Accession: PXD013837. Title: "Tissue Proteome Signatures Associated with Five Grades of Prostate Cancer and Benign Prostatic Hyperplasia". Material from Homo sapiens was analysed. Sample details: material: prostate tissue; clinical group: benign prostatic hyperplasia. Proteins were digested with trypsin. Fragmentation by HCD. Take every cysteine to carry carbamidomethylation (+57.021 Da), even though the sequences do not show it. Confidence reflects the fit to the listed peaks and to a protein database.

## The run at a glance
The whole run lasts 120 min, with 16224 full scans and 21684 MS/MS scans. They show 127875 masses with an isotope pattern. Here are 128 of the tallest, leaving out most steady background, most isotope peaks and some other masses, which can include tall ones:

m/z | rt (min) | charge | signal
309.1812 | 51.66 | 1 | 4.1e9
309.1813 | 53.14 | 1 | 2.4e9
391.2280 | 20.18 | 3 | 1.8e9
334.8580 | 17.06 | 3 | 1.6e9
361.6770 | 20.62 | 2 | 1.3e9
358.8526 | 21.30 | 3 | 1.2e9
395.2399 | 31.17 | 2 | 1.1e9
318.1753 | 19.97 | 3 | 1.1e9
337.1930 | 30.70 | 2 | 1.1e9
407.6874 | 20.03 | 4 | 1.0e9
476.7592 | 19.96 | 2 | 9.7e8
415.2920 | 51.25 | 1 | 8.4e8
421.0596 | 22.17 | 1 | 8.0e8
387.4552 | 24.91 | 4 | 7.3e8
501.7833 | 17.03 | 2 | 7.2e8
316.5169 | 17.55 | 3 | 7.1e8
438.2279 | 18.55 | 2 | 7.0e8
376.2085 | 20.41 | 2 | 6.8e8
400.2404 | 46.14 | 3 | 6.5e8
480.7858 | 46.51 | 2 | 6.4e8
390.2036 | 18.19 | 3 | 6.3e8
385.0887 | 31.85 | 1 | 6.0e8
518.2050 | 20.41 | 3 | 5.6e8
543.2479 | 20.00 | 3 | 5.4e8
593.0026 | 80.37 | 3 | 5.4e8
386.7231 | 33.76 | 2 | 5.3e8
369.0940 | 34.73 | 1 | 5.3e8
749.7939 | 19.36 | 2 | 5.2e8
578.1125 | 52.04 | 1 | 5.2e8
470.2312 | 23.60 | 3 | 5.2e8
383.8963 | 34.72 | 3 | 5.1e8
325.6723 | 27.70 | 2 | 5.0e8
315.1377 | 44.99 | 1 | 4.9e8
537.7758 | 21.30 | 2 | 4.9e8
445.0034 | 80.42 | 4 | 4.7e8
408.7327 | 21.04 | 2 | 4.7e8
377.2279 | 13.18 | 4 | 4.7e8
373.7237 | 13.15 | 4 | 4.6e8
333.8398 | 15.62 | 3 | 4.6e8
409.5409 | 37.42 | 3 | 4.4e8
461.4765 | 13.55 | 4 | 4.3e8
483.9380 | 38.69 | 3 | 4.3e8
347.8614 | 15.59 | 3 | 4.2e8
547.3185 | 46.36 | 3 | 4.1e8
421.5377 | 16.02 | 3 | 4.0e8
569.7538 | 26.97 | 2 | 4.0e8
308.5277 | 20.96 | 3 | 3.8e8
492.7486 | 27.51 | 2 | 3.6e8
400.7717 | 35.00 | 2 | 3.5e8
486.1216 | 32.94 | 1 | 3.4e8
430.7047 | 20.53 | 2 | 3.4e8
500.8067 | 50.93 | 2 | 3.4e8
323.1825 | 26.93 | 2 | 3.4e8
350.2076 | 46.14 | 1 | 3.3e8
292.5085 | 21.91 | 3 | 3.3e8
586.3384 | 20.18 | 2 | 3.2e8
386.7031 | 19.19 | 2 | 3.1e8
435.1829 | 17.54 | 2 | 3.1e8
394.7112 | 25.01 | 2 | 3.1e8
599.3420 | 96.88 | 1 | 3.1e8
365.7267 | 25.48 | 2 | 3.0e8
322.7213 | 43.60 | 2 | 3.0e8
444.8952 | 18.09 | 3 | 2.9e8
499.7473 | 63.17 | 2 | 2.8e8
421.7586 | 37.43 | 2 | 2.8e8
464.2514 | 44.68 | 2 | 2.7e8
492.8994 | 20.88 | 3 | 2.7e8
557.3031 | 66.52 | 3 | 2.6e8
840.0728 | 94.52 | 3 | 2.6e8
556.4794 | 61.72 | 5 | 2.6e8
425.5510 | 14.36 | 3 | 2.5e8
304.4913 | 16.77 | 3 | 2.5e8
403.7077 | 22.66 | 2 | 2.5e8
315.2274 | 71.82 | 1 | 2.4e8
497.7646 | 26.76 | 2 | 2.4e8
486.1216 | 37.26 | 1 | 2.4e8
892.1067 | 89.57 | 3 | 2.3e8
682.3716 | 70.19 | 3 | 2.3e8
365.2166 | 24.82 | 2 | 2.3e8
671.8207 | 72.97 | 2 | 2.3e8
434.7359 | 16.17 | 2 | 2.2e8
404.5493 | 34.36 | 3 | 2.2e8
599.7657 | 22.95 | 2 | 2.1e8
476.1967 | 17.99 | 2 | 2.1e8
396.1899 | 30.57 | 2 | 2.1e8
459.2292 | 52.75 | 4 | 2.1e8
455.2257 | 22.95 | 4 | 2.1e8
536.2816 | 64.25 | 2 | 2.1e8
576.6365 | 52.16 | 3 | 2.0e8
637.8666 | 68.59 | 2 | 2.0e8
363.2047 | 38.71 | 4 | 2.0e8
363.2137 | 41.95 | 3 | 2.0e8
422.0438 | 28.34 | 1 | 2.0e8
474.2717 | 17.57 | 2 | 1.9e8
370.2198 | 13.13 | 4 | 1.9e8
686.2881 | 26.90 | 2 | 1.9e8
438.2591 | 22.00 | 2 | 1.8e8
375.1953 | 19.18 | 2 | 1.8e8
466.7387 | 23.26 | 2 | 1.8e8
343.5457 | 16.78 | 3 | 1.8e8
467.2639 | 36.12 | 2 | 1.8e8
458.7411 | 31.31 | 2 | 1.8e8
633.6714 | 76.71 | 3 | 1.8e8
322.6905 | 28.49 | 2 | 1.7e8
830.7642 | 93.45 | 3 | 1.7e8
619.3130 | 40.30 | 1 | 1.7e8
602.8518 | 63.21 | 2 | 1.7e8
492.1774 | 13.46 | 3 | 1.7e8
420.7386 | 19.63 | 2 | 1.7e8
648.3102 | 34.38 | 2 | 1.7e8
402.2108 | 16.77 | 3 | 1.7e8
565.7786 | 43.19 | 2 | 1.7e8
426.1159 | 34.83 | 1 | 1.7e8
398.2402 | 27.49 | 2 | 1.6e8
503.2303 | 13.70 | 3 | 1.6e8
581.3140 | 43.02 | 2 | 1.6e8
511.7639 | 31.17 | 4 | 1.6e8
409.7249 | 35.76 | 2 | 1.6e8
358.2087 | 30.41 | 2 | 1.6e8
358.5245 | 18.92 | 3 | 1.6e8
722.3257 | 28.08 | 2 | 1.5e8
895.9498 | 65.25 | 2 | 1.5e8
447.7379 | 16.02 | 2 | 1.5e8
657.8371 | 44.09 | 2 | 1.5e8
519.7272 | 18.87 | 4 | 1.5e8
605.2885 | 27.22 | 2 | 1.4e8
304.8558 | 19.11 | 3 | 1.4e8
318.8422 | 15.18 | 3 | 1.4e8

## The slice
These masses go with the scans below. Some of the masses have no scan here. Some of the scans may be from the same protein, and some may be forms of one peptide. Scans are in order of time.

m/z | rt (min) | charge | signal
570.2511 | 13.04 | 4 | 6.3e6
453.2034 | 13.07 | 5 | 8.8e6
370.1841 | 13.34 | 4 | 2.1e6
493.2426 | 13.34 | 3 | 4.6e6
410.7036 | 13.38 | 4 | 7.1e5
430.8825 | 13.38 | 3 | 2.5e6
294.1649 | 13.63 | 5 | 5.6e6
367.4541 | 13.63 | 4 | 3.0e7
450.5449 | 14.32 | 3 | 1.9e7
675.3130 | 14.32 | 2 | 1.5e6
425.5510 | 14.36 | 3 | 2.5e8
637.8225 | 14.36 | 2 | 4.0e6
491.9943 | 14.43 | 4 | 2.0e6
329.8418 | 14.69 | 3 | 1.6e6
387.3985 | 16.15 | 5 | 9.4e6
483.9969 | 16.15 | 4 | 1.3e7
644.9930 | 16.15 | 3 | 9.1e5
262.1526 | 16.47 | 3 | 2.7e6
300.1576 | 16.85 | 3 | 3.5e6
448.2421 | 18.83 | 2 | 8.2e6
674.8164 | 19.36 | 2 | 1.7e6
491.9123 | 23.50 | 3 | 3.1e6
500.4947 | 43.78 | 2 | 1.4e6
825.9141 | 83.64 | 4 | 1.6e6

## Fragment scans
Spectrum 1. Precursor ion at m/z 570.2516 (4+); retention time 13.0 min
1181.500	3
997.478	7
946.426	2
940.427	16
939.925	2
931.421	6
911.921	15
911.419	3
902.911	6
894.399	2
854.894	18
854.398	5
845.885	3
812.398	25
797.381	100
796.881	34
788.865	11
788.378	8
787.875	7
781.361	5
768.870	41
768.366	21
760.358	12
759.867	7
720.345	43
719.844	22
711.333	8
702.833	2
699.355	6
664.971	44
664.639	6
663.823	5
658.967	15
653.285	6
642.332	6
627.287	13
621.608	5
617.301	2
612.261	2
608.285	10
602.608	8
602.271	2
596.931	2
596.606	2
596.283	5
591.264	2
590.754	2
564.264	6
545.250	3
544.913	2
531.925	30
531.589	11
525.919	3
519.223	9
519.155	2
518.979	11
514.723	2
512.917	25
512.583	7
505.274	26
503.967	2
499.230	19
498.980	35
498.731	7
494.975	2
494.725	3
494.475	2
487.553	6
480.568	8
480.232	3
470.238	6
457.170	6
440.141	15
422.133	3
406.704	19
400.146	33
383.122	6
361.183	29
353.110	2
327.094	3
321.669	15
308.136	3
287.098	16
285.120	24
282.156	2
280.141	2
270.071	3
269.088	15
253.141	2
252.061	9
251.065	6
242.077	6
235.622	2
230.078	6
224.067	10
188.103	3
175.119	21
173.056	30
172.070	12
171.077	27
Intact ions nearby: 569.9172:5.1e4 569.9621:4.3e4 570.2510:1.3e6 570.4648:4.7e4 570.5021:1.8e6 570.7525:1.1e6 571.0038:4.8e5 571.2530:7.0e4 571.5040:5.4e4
Best hit: no peptide assigned

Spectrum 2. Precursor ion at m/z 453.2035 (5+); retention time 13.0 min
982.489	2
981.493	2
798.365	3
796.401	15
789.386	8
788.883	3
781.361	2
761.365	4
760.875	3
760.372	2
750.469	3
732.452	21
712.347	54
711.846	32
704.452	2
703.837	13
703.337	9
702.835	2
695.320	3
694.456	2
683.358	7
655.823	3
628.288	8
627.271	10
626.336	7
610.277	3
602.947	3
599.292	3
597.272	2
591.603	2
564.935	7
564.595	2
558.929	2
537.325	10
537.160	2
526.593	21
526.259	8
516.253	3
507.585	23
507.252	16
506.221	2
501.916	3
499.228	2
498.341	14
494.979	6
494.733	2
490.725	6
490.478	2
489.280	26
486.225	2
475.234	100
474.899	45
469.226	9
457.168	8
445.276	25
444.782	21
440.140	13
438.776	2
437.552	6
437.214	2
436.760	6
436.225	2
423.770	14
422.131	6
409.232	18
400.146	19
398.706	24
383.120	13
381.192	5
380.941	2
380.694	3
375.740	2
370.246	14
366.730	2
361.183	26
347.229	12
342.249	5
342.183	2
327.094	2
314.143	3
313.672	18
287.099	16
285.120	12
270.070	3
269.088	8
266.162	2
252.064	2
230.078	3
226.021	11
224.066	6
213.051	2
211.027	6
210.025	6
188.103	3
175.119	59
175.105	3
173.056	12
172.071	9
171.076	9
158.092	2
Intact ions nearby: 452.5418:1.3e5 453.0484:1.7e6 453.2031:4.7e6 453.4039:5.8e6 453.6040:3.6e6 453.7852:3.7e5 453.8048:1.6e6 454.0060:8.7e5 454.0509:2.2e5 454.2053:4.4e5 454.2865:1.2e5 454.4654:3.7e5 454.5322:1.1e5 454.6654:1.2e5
Best hit: DGNP[Oxidation]GNDGPP[Oxidation]GRDGQP[Oxidation]GHKGER
Confidence: moderate
From: Collagen alpha-2(I) chain (COL1A2, P08123), if the peptide is right
Assignments:
175.119 y1
361.183 y3
489.280 y4
626.336 y5
313.672 y5^2
683.358 y6
342.183 y6^2
796.401 y7
398.706 y7^2
981.493 y9
437.214 y12^3
711.846 y13^2
474.899 y13^3
760.372 y14^2
507.252 y14^3
788.883 y15^2
526.259 y15^3
564.595 y16^3
173.056 b2
287.099 b3
400.146 b4
457.168 b5
158.092 y1-NH3
702.835 y13-H2O^2
703.337 y13-NH3^2
269.088 b3-H2O
270.070 b3-NH3
383.120 b4-NH3
440.140 b5-NH3
171.076 int P[Oxidation]G
172.071 int GN
230.078 int ND
266.162 int HK
285.120 int GNP[Oxidation]
499.228 int P[Oxidation]GRDG
507.585 y14^3 M+1
703.837 y13-NH3^2 M+1
712.347 y13^2 M+1
760.875 y14^2 M+1
982.489 y9 M+1

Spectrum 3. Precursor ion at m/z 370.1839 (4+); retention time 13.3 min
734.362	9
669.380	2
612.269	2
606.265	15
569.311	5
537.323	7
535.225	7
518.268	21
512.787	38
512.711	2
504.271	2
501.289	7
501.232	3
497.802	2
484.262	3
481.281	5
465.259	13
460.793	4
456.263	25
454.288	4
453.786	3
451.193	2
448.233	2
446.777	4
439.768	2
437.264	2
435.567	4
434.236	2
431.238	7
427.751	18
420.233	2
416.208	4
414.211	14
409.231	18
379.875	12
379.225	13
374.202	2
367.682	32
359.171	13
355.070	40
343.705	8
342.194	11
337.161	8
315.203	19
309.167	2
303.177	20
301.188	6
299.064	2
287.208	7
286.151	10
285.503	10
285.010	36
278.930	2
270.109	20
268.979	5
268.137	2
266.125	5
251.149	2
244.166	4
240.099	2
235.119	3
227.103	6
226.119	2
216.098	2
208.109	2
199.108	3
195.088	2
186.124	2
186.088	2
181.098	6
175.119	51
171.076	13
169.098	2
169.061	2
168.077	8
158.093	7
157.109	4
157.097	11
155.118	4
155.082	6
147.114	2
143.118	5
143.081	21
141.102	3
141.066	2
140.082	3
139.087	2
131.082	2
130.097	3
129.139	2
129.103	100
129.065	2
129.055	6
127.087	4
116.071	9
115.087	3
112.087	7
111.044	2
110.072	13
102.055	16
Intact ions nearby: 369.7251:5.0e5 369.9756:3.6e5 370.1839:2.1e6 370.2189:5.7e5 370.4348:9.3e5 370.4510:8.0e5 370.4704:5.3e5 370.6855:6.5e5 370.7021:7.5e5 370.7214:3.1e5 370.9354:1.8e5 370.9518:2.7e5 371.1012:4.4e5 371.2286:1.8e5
Best hit: KAAGHPGDPESQQR
Confidence: very high
From: Talin-1 (TLN1, Q9Y490)
Assignments:
175.119 y1
303.177 y2
431.238 y3
518.268 y4
465.259 b5
734.362 b8
367.682 b8^2
416.208 b9^2
157.109 y1-H2O
158.093 y1-NH3
286.151 y2-NH3
414.211 y3-NH3
127.087 b3-H2O^2
448.233 b5-NH3
359.171 b8-NH3^2
437.264 a5
266.125 int AGH
270.109 int PGD
337.161 int AAGH
102.055 imm. E
110.072 imm. H
112.087 imm. R-NH3

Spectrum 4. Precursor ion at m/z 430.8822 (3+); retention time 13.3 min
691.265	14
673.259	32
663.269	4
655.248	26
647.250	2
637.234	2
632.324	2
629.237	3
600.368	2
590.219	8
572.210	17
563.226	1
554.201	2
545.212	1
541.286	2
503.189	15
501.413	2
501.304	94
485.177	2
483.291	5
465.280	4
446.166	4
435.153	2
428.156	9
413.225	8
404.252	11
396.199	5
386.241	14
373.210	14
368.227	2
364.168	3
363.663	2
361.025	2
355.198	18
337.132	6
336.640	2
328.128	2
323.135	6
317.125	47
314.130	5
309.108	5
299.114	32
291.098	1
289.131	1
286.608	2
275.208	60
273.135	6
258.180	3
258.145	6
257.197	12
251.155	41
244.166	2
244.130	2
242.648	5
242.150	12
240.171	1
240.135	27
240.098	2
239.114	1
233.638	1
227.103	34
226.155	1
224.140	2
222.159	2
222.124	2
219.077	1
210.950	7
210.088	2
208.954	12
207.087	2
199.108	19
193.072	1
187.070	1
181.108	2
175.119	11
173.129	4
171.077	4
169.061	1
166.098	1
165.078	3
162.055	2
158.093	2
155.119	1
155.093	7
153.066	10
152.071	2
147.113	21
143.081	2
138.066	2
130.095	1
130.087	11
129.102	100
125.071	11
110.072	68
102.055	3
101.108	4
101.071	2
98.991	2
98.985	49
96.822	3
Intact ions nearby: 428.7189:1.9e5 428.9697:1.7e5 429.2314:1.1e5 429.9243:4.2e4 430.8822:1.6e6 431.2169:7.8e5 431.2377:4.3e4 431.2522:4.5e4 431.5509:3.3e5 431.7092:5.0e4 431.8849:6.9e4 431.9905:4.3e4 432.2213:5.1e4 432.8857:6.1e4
Best hit: H[Oxidation]YEGSTVPEKK
Confidence: moderate
From: Haptoglobin (HP, P00738), if the peptide is right
Assignments:
147.113 y1
275.208 y2
404.252 y3
501.304 y4
251.155 y4^2
600.368 y5
317.125 b2
446.166 b3
503.189 b4
590.219 b5
691.265 b6
129.102 y1-H2O
130.087 y1-NH3
257.197 y2-H2O
258.180 y2-NH3
386.241 y3-H2O
483.291 y4-H2O
242.150 y4-H2O^2
299.114 b2-H2O
428.156 b3-H2O
485.177 b4-H2O
572.210 b5-H2O
286.608 b5-H2O^2
673.259 b6-H2O
337.132 b6-H2O^2
289.131 a2
169.061 int EG-H2O
187.070 int EG
199.108 int PE-CO
227.103 int PE
240.135 int EK-H2O
258.145 int EK
355.198 int PEK
101.108 imm. K
102.055 imm. E
110.072 imm. H

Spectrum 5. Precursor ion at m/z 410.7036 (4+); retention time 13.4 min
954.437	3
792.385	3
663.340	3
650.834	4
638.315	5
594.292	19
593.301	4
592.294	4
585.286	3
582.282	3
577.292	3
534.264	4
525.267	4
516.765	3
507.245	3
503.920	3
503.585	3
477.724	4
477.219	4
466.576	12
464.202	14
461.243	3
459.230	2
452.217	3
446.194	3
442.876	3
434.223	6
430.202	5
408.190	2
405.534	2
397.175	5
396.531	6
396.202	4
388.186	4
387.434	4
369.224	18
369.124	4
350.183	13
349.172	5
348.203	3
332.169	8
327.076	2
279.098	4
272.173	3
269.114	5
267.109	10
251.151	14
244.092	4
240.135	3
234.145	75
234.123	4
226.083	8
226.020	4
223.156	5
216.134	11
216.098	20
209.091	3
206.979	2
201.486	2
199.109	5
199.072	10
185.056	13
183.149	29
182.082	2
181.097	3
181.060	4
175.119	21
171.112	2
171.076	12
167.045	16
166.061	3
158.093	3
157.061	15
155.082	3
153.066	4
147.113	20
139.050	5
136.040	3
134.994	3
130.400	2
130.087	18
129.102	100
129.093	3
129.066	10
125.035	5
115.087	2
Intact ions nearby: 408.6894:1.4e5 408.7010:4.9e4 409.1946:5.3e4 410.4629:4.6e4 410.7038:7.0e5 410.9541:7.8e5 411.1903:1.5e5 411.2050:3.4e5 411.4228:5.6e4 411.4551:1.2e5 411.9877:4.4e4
Best hit: NEPLHEKEAKDDSK
Confidence: very high
From: Leiomodin-1 (LMOD1, P29536)
Assignments:
147.113 y1
234.145 y2
349.172 y3
464.202 y4
592.294 y5
663.340 y6
332.169 y6^2
792.385 y7
525.267 y9^2
396.202 y10^3
244.092 b2
129.102 y1-H2O
130.087 y1-NH3
216.134 y2-H2O
446.194 y4-H2O
452.217 y8-NH3^2
585.286 y10-NH3^2
226.083 b2-H2O
216.098 a2
348.203 int PLH

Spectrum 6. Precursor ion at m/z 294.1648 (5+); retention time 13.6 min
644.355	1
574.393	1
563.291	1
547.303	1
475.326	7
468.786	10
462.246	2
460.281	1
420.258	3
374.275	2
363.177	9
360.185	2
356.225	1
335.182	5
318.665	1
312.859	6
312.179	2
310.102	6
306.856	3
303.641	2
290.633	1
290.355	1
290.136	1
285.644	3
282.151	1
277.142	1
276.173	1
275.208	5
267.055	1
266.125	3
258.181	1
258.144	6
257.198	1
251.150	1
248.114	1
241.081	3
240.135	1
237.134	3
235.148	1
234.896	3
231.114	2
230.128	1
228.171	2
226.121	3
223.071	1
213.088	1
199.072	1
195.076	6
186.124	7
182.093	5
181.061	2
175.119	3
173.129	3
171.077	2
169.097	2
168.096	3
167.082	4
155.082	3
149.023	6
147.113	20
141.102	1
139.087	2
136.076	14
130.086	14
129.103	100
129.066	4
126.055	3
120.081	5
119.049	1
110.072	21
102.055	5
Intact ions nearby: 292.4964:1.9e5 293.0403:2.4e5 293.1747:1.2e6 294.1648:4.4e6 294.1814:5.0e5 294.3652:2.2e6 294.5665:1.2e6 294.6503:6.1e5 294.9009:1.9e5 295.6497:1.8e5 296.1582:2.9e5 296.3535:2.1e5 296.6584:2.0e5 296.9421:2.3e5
Best hit: EESGKPGAHVTVKK
Confidence: very high
From: Heterogeneous nuclear ribonucleoproteins A2/B1 (HNRNPA2B1, P22626)
Assignments:
147.113 y1
275.208 y2
374.275 y3
475.326 y4
574.393 y5
356.225 y6^2
420.258 y8^2
468.786 y9^2
312.859 y9^3
266.125 b5^2
129.103 y1-H2O
130.086 y1-NH3
257.198 y2-H2O
258.181 y2-NH3
241.081 b2-H2O
102.055 a1
226.121 int PGA
363.177 int PGAH
462.246 int PGAHV
563.291 int PGAHVT
110.072 imm. H

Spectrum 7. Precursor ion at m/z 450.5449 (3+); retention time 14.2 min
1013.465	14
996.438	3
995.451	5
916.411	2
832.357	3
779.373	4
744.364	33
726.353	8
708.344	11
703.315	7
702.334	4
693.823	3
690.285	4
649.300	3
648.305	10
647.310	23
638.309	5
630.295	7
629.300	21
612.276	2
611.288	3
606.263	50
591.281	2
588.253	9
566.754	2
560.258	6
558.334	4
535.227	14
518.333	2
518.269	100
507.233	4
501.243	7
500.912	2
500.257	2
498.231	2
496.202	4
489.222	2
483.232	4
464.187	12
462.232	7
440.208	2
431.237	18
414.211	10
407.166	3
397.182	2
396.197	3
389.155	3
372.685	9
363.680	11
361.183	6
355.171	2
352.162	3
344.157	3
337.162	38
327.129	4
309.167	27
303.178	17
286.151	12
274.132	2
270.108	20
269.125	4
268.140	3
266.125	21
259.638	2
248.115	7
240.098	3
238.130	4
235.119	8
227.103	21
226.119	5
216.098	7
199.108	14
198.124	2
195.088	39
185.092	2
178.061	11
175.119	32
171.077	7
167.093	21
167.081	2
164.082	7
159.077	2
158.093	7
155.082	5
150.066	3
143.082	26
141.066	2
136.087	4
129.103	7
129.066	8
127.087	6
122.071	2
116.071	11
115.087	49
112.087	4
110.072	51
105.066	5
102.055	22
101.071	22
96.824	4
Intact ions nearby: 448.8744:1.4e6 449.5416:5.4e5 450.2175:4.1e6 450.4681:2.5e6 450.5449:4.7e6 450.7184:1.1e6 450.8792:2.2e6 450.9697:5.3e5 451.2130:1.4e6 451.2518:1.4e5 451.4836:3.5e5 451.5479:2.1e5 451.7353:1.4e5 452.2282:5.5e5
Relative to scan 3, the neutral mass is about 128.09 Da lighter. Recurring here: that scan's y1, y2, y3 and y4. Moved by the same mass, divided by the ion's charge: that scan's b5 to 337.162 (b4 here), b8 to 606.263 (b7 here), b9^2 to 352.162 (b8^2 here).
Best hit: AAGHPGDPESQQR
Confidence: very high
From: Talin-1 (TLN1, Q9Y490)
Assignments:
175.119 y1
303.178 y2
431.237 y3
518.269 y4
259.638 y4^2
647.310 y5
744.364 y6
372.685 y6^2
916.411 y8
1013.465 y9
507.233 y9^2
143.082 b2
337.162 b4
606.263 b7
703.315 b8
352.162 b8^2
832.357 b9
588.253 b12^2
158.093 y1-NH3
286.151 y2-NH3
414.211 y3-NH3
500.257 y4-H2O
501.243 y4-NH3
629.300 y5-H2O
726.353 y6-H2O
363.680 y6-H2O^2
995.451 y9-H2O
996.438 y9-NH3
498.231 y9-H2O^2
566.754 y10-H2O^2
115.087 a2
309.167 a4
127.087 int PG-CO
129.066 int AG
155.082 int PG
167.093 int GH-CO
195.088 int GH
199.108 int PE-CO
216.098 int SQ
227.103 int PE
235.119 int HP
266.125 int AGH
270.108 int PGD
344.157 int SQQ
407.166 int HPGD
496.202 int PGDPE
101.071 imm. Q
102.055 imm. E
110.072 imm. H
112.087 imm. R-NH3

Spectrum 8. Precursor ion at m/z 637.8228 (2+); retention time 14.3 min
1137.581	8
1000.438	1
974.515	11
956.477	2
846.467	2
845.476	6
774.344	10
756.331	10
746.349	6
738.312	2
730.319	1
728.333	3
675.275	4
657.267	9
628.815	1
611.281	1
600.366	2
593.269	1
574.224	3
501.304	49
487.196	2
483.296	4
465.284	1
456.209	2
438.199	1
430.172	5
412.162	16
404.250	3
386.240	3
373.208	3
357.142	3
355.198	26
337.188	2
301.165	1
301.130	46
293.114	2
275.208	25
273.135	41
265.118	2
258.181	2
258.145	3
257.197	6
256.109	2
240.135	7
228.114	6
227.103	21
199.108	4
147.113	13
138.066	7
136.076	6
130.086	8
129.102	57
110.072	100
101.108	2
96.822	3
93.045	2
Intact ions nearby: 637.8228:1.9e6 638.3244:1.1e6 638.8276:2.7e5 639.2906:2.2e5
Best hit: HYEGSTVPEKK
Confidence: very high
From: Haptoglobin (HP, P00738)
Assignments:
147.113 y1
275.208 y2
404.250 y3
501.304 y4
845.476 y8
974.515 y9
1137.581 y10
301.130 b2
430.172 b3
487.196 b4
574.224 b5
675.275 b6
774.344 b7
1000.438 b9
129.102 y1-H2O
130.086 y1-NH3
257.197 y2-H2O
258.181 y2-NH3
386.240 y3-H2O
483.296 y4-H2O
412.162 b3-H2O
657.267 b6-H2O
756.331 b7-H2O
273.135 a2
746.349 a7
628.815 parent-H2O^2
199.108 int PE-CO
227.103 int PE
240.135 int EK-H2O
258.145 int EK
265.118 int YE-CO
293.114 int YE
337.188 int PEK-H2O
355.198 int PEK
101.108 imm. K
110.072 imm. H
136.076 imm. Y

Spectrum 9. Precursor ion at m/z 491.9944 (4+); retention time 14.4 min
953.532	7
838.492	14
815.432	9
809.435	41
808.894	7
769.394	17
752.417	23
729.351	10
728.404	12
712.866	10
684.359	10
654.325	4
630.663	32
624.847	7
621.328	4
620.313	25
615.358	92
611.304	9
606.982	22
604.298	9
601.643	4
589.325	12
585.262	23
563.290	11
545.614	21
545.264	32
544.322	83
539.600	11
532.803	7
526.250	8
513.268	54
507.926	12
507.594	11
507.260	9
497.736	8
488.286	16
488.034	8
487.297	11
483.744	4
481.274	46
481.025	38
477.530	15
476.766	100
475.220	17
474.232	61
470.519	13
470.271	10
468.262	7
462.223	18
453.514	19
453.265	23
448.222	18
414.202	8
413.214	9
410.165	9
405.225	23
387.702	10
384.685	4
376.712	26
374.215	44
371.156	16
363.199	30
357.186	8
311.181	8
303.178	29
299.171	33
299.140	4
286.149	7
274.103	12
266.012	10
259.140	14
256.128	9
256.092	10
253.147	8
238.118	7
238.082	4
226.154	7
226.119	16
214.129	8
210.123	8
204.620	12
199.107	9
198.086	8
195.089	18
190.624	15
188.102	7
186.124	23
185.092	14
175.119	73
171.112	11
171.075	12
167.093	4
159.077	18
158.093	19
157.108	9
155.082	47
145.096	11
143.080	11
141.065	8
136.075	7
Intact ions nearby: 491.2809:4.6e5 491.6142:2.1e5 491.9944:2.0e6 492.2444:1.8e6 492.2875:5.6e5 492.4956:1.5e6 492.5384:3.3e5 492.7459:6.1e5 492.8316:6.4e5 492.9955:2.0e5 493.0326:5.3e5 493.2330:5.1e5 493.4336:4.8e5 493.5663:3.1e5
Best hit: no reliable match

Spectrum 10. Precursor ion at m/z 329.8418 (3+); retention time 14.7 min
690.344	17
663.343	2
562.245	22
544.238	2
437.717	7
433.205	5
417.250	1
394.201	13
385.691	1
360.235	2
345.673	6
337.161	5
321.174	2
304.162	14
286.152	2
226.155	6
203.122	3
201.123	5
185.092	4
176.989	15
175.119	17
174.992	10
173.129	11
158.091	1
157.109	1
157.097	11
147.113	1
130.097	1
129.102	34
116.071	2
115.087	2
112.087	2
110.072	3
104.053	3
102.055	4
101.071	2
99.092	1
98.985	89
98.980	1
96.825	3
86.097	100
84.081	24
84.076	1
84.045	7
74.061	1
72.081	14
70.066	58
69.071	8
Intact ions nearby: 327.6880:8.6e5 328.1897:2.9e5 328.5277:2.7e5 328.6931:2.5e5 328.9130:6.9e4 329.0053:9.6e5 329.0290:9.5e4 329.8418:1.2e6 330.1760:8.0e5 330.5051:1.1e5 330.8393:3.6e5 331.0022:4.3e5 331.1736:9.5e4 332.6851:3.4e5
Best hit: ISPKEEER
Confidence: very high
From: Protein phosphatase 1 regulatory subunit 12A (PPP1R12A, O14974)
Assignments:
175.119 y1
304.162 y2
433.205 y3
562.245 y4
690.344 y5
345.673 y5^2
394.201 y6^2
437.717 y7^2
201.123 b2
157.109 y1-H2O
158.091 y1-NH3
286.152 y2-H2O
544.238 y4-H2O
337.161 y5-NH3^2
385.691 y6-NH3^2
173.129 a2
157.097 int SP-CO
185.092 int SP
226.155 int PK
70.066 imm. P
84.045 imm. E-H2O
84.081 imm. K-NH3
86.097 imm. L/I
102.055 imm. E
112.087 imm. R-NH3

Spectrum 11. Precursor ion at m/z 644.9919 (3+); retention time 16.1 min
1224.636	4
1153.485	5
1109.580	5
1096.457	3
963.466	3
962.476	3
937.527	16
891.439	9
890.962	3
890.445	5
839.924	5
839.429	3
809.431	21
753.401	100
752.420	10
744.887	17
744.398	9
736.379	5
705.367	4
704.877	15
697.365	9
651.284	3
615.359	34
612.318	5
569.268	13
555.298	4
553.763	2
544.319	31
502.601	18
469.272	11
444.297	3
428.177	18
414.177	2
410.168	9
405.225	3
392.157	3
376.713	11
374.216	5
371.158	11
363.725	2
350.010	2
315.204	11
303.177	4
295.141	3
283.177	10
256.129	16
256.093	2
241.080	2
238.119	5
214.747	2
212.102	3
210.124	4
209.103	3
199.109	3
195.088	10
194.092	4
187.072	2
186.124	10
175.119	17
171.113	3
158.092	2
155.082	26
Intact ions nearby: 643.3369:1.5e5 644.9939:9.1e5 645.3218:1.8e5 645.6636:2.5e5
Best hit: GPTGDPGKNGDKGHAGLAGAR
Confidence: very high
From: Collagen alpha-2(I) chain (COL1A2, P08123)
Assignments:
175.119 y1
303.177 y3
374.216 y4
544.319 y6
615.359 y7
752.420 y8
376.713 y8^2
809.431 y9
405.225 y9^2
937.527 y10
469.272 y10^2
1109.580 y12
555.298 y12^2
612.318 y13^2
704.877 y15^2
753.401 y16^2
839.429 y18^2
155.082 b2
256.129 b3
428.177 b5
158.092 y1-NH3
744.398 y16-H2O^2
744.887 y16-NH3^2
238.119 b3-H2O
295.141 b4-H2O
410.168 b5-H2O
553.763 b12-H2O^2
171.113 int GL
186.124 int GK
195.088 int GH
199.109 int PT
209.103 int HA
283.177 int PGK
371.158 int PTGD
569.268 int PGKNGD
839.924 y18^2 M+1

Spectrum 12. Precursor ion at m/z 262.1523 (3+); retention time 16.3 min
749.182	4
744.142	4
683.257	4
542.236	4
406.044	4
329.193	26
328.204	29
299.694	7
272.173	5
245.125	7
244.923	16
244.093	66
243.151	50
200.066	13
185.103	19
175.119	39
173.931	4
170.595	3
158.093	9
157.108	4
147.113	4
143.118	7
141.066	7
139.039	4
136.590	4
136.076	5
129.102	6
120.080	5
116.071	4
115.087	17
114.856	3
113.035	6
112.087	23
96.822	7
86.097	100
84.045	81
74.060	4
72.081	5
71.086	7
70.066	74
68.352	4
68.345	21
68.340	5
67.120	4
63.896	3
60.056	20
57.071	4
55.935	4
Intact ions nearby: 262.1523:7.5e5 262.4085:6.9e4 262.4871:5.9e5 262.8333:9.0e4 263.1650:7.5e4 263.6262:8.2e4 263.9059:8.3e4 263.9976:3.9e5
Best hit: EGLRGPR
Confidence: very high
From: Collagen alpha-2(I) chain (COL1A2, P08123)
Assignments:
175.119 y1
272.173 y2
136.590 y2^2
329.193 y3
243.151 y4^2
299.694 y5^2
328.204 y6^2
157.108 y1-H2O
158.093 y1-NH3
70.066 imm. P
84.045 imm. E-H2O
86.097 imm. L/I
112.087 imm. R-NH3

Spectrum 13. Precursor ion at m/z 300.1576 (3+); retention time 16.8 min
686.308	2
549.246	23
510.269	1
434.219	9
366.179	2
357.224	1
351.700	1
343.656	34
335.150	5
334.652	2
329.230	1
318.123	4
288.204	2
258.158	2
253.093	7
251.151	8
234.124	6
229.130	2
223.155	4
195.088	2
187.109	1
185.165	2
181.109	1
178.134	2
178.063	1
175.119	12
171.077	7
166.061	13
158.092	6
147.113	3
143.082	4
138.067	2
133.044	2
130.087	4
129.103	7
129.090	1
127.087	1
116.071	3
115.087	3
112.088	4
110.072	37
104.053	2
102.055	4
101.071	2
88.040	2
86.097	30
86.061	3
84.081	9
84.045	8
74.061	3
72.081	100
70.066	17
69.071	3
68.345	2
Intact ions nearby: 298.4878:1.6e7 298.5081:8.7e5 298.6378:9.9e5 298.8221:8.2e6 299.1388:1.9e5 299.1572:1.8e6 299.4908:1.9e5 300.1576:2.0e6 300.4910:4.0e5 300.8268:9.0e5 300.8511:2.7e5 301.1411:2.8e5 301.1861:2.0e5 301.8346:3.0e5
Best hit: VIHDVCR
Confidence: very high
From: Fibrillin-1 (FBN1, P35555)
Assignments:
175.119 y1
335.150 y2
434.219 y3
549.246 y4
686.308 y5
343.656 y5^2
158.092 y1-NH3
318.123 y2-NH3
334.652 y5-H2O^2
185.165 a2
223.155 int IH-CO
251.151 int IH
253.093 int HD
366.179 int IHD
72.081 imm. V
86.097 imm. L/I
88.040 imm. D
110.072 imm. H
112.088 imm. R-NH3
133.044 imm. C(cam)

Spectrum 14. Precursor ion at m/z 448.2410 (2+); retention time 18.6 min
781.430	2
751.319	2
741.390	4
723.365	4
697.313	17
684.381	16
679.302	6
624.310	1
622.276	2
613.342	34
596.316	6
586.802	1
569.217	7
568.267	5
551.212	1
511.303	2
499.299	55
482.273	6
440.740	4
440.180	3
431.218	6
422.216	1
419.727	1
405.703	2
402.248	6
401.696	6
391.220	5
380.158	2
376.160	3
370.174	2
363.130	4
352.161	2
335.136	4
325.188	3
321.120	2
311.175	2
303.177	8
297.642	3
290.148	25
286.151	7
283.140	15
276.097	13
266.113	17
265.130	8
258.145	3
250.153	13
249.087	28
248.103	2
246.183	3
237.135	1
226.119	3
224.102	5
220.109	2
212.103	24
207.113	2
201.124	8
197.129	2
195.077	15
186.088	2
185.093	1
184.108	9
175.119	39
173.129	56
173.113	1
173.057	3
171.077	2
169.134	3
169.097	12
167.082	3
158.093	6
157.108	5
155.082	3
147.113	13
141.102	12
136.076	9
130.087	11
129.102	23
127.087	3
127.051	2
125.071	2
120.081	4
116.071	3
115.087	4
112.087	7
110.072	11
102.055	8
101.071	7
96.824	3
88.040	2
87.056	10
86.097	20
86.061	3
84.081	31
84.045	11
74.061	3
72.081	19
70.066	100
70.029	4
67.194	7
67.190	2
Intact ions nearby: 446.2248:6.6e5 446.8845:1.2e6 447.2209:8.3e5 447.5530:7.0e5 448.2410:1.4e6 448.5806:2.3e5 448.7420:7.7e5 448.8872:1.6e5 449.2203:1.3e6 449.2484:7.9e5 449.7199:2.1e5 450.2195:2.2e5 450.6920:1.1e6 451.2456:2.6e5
Best hit: NPANPVQR
Confidence: very high
From: Haptoglobin (HP, P00738) (or a close relative)
Assignments:
175.119 y1
303.177 y2
402.248 y3
499.299 y4
250.153 y4^2
613.342 y5
684.381 y6
781.430 y7
391.220 y7^2
212.103 b2
283.140 b3
157.108 y1-H2O
158.093 y1-NH3
286.151 y2-NH3
482.273 y4-NH3
596.316 y5-NH3
195.077 b2-NH3
265.130 b3-H2O
266.113 b3-NH3
380.158 b4-NH3
87.056 a1
184.108 a2
141.102 int PA-CO
169.097 int PA
169.134 int PV-CO
186.088 int AN
197.129 int PV
311.175 int NPV
325.188 int PVQ
70.066 imm. P
72.081 imm. V
84.045 imm. Q-NH3
101.071 imm. Q
112.087 imm. R-NH3

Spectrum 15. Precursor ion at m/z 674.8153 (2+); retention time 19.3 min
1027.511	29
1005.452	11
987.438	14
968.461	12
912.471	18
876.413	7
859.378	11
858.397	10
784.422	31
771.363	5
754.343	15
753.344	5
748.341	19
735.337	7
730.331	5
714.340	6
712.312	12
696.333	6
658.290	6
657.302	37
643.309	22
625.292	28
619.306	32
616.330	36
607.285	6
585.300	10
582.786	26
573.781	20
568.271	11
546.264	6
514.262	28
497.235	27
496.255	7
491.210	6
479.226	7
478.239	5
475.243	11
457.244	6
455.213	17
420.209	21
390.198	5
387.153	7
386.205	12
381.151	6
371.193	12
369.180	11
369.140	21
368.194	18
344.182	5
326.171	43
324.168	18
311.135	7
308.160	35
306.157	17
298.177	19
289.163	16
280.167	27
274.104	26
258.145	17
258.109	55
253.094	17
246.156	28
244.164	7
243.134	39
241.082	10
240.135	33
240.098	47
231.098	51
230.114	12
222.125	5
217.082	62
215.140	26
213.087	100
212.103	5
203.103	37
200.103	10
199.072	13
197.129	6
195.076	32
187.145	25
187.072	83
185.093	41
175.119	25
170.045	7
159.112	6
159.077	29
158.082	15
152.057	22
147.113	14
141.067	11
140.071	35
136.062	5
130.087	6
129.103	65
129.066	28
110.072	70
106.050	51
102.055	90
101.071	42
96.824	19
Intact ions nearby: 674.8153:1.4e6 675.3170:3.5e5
Best hit: ETIEQEKQAGES
Confidence: very high
From: Thymosin beta-4 (TMSB4X, P62328)
Assignments:
106.050 y1
491.210 y5
619.306 y6
748.341 y7
876.413 y8
1005.452 y9
231.098 b2
344.182 b3
730.331 b6
217.082 y2-H2O
274.104 y3-H2O
858.397 y8-H2O
859.378 y8-NH3
987.438 y9-H2O
213.087 b2-H2O
326.171 b3-H2O
455.213 b4-H2O
712.312 b6-H2O
968.461 b8-H2O
102.055 a1
203.103 a2
240.098 int AGE-H2O
258.109 int AGE
368.194 int QEK-H2O
369.140 int EQE-H2O
371.193 int IEQ
386.205 int QEK
387.153 int EQE
457.244 int EKQA
514.262 int QEKQ
101.071 imm. Q

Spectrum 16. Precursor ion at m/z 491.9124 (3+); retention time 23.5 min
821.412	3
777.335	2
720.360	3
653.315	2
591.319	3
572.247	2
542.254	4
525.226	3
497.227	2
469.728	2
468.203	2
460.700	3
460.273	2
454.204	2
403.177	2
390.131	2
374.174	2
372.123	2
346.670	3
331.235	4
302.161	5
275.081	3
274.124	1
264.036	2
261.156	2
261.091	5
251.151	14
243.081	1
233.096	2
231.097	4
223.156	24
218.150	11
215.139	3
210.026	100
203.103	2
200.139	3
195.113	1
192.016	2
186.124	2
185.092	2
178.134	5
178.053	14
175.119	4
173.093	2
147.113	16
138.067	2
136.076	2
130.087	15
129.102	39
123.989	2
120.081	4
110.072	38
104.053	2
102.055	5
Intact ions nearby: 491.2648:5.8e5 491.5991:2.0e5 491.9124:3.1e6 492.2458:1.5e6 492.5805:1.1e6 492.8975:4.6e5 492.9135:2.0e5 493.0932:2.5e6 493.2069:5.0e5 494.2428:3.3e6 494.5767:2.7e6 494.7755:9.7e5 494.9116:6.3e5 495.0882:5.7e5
Best hit: HICGGKTEMEIAK
Confidence: very high
From: Leiomodin-1 (LMOD1, P29536)
Assignments:
147.113 y1
218.150 y2
331.235 y3
460.273 y4
591.319 y5
720.360 y6
821.412 y7
251.151 b2
468.203 b4
525.226 b5
653.315 b6
572.247 b10^2
129.102 y1-H2O
130.087 y1-NH3
200.139 y2-H2O
223.156 a2
497.227 a5
275.081 int CGG
372.123 int EME-H2O
374.174 int MEI
390.131 int EME
403.177 int CGGK
102.055 imm. E
104.053 imm. M
110.072 imm. H

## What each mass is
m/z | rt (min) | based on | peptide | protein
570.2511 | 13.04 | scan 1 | unknown | -
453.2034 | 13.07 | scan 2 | DGNP[Oxidation]GNDGPP[Oxidation]GRDGQP[Oxidation]GHKGER (uncertain) | COL1A2, if the peptide is right
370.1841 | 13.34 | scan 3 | KAAGHPGDPESQQR | TLN1
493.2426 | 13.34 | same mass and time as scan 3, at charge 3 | KAAGHPGDPESQQR | TLN1
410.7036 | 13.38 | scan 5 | NEPLHEKEAKDDSK | LMOD1
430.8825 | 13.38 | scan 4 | H[Oxidation]YEGSTVPEKK (uncertain) | HP, if the peptide is right
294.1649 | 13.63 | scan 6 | EESGKPGAHVTVKK | HNRNPA2B1
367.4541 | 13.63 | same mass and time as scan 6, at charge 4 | EESGKPGAHVTVKK | HNRNPA2B1
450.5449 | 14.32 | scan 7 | AAGHPGDPESQQR | TLN1
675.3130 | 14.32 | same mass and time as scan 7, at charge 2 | AAGHPGDPESQQR | TLN1
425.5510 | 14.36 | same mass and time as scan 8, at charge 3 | HYEGSTVPEKK | HP
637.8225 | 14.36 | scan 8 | HYEGSTVPEKK | HP
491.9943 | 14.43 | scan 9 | unknown | -
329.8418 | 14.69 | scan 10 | ISPKEEER | PPP1R12A
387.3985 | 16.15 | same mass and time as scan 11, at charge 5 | GPTGDPGKNGDKGHAGLAGAR | COL1A2
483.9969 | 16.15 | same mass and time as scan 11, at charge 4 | GPTGDPGKNGDKGHAGLAGAR | COL1A2
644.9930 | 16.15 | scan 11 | GPTGDPGKNGDKGHAGLAGAR | COL1A2
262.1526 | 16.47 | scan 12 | EGLRGPR | COL1A2
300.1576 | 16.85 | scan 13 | VIHDVCR | FBN1
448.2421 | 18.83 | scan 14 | NPANPVQR | HP (or a close relative)
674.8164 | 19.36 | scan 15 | ETIEQEKQAGES | TMSB4X
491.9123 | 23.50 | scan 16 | HICGGKTEMEIAK | LMOD1
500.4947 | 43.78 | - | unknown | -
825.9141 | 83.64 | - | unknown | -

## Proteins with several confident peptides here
- Scans 3 and 7: 2 peptides of Talin-1 (TLN1, Q9Y490). These scans cover residues 1171-1184 of its 2541 residues.
- Scans 5 and 16: 2 peptides of Leiomodin-1 (LMOD1, P29536). These scans cover residues 274-287 and 427-439 of its 600 residues.
- Scans 8 and 14: 2 peptides of Haptoglobin (HP, P00738). These scans cover residues 154-161 and 312-322 of its 406 residues. 1 of the peptides could also come from a close relative. Scan 4 may belong here too.
- Scans 11 and 12: 2 peptides of Collagen alpha-2(I) chain (COL1A2, P08123). These scans cover residues 499-519 and 816-822 of its 1366 residues. Scan 2 may belong here too.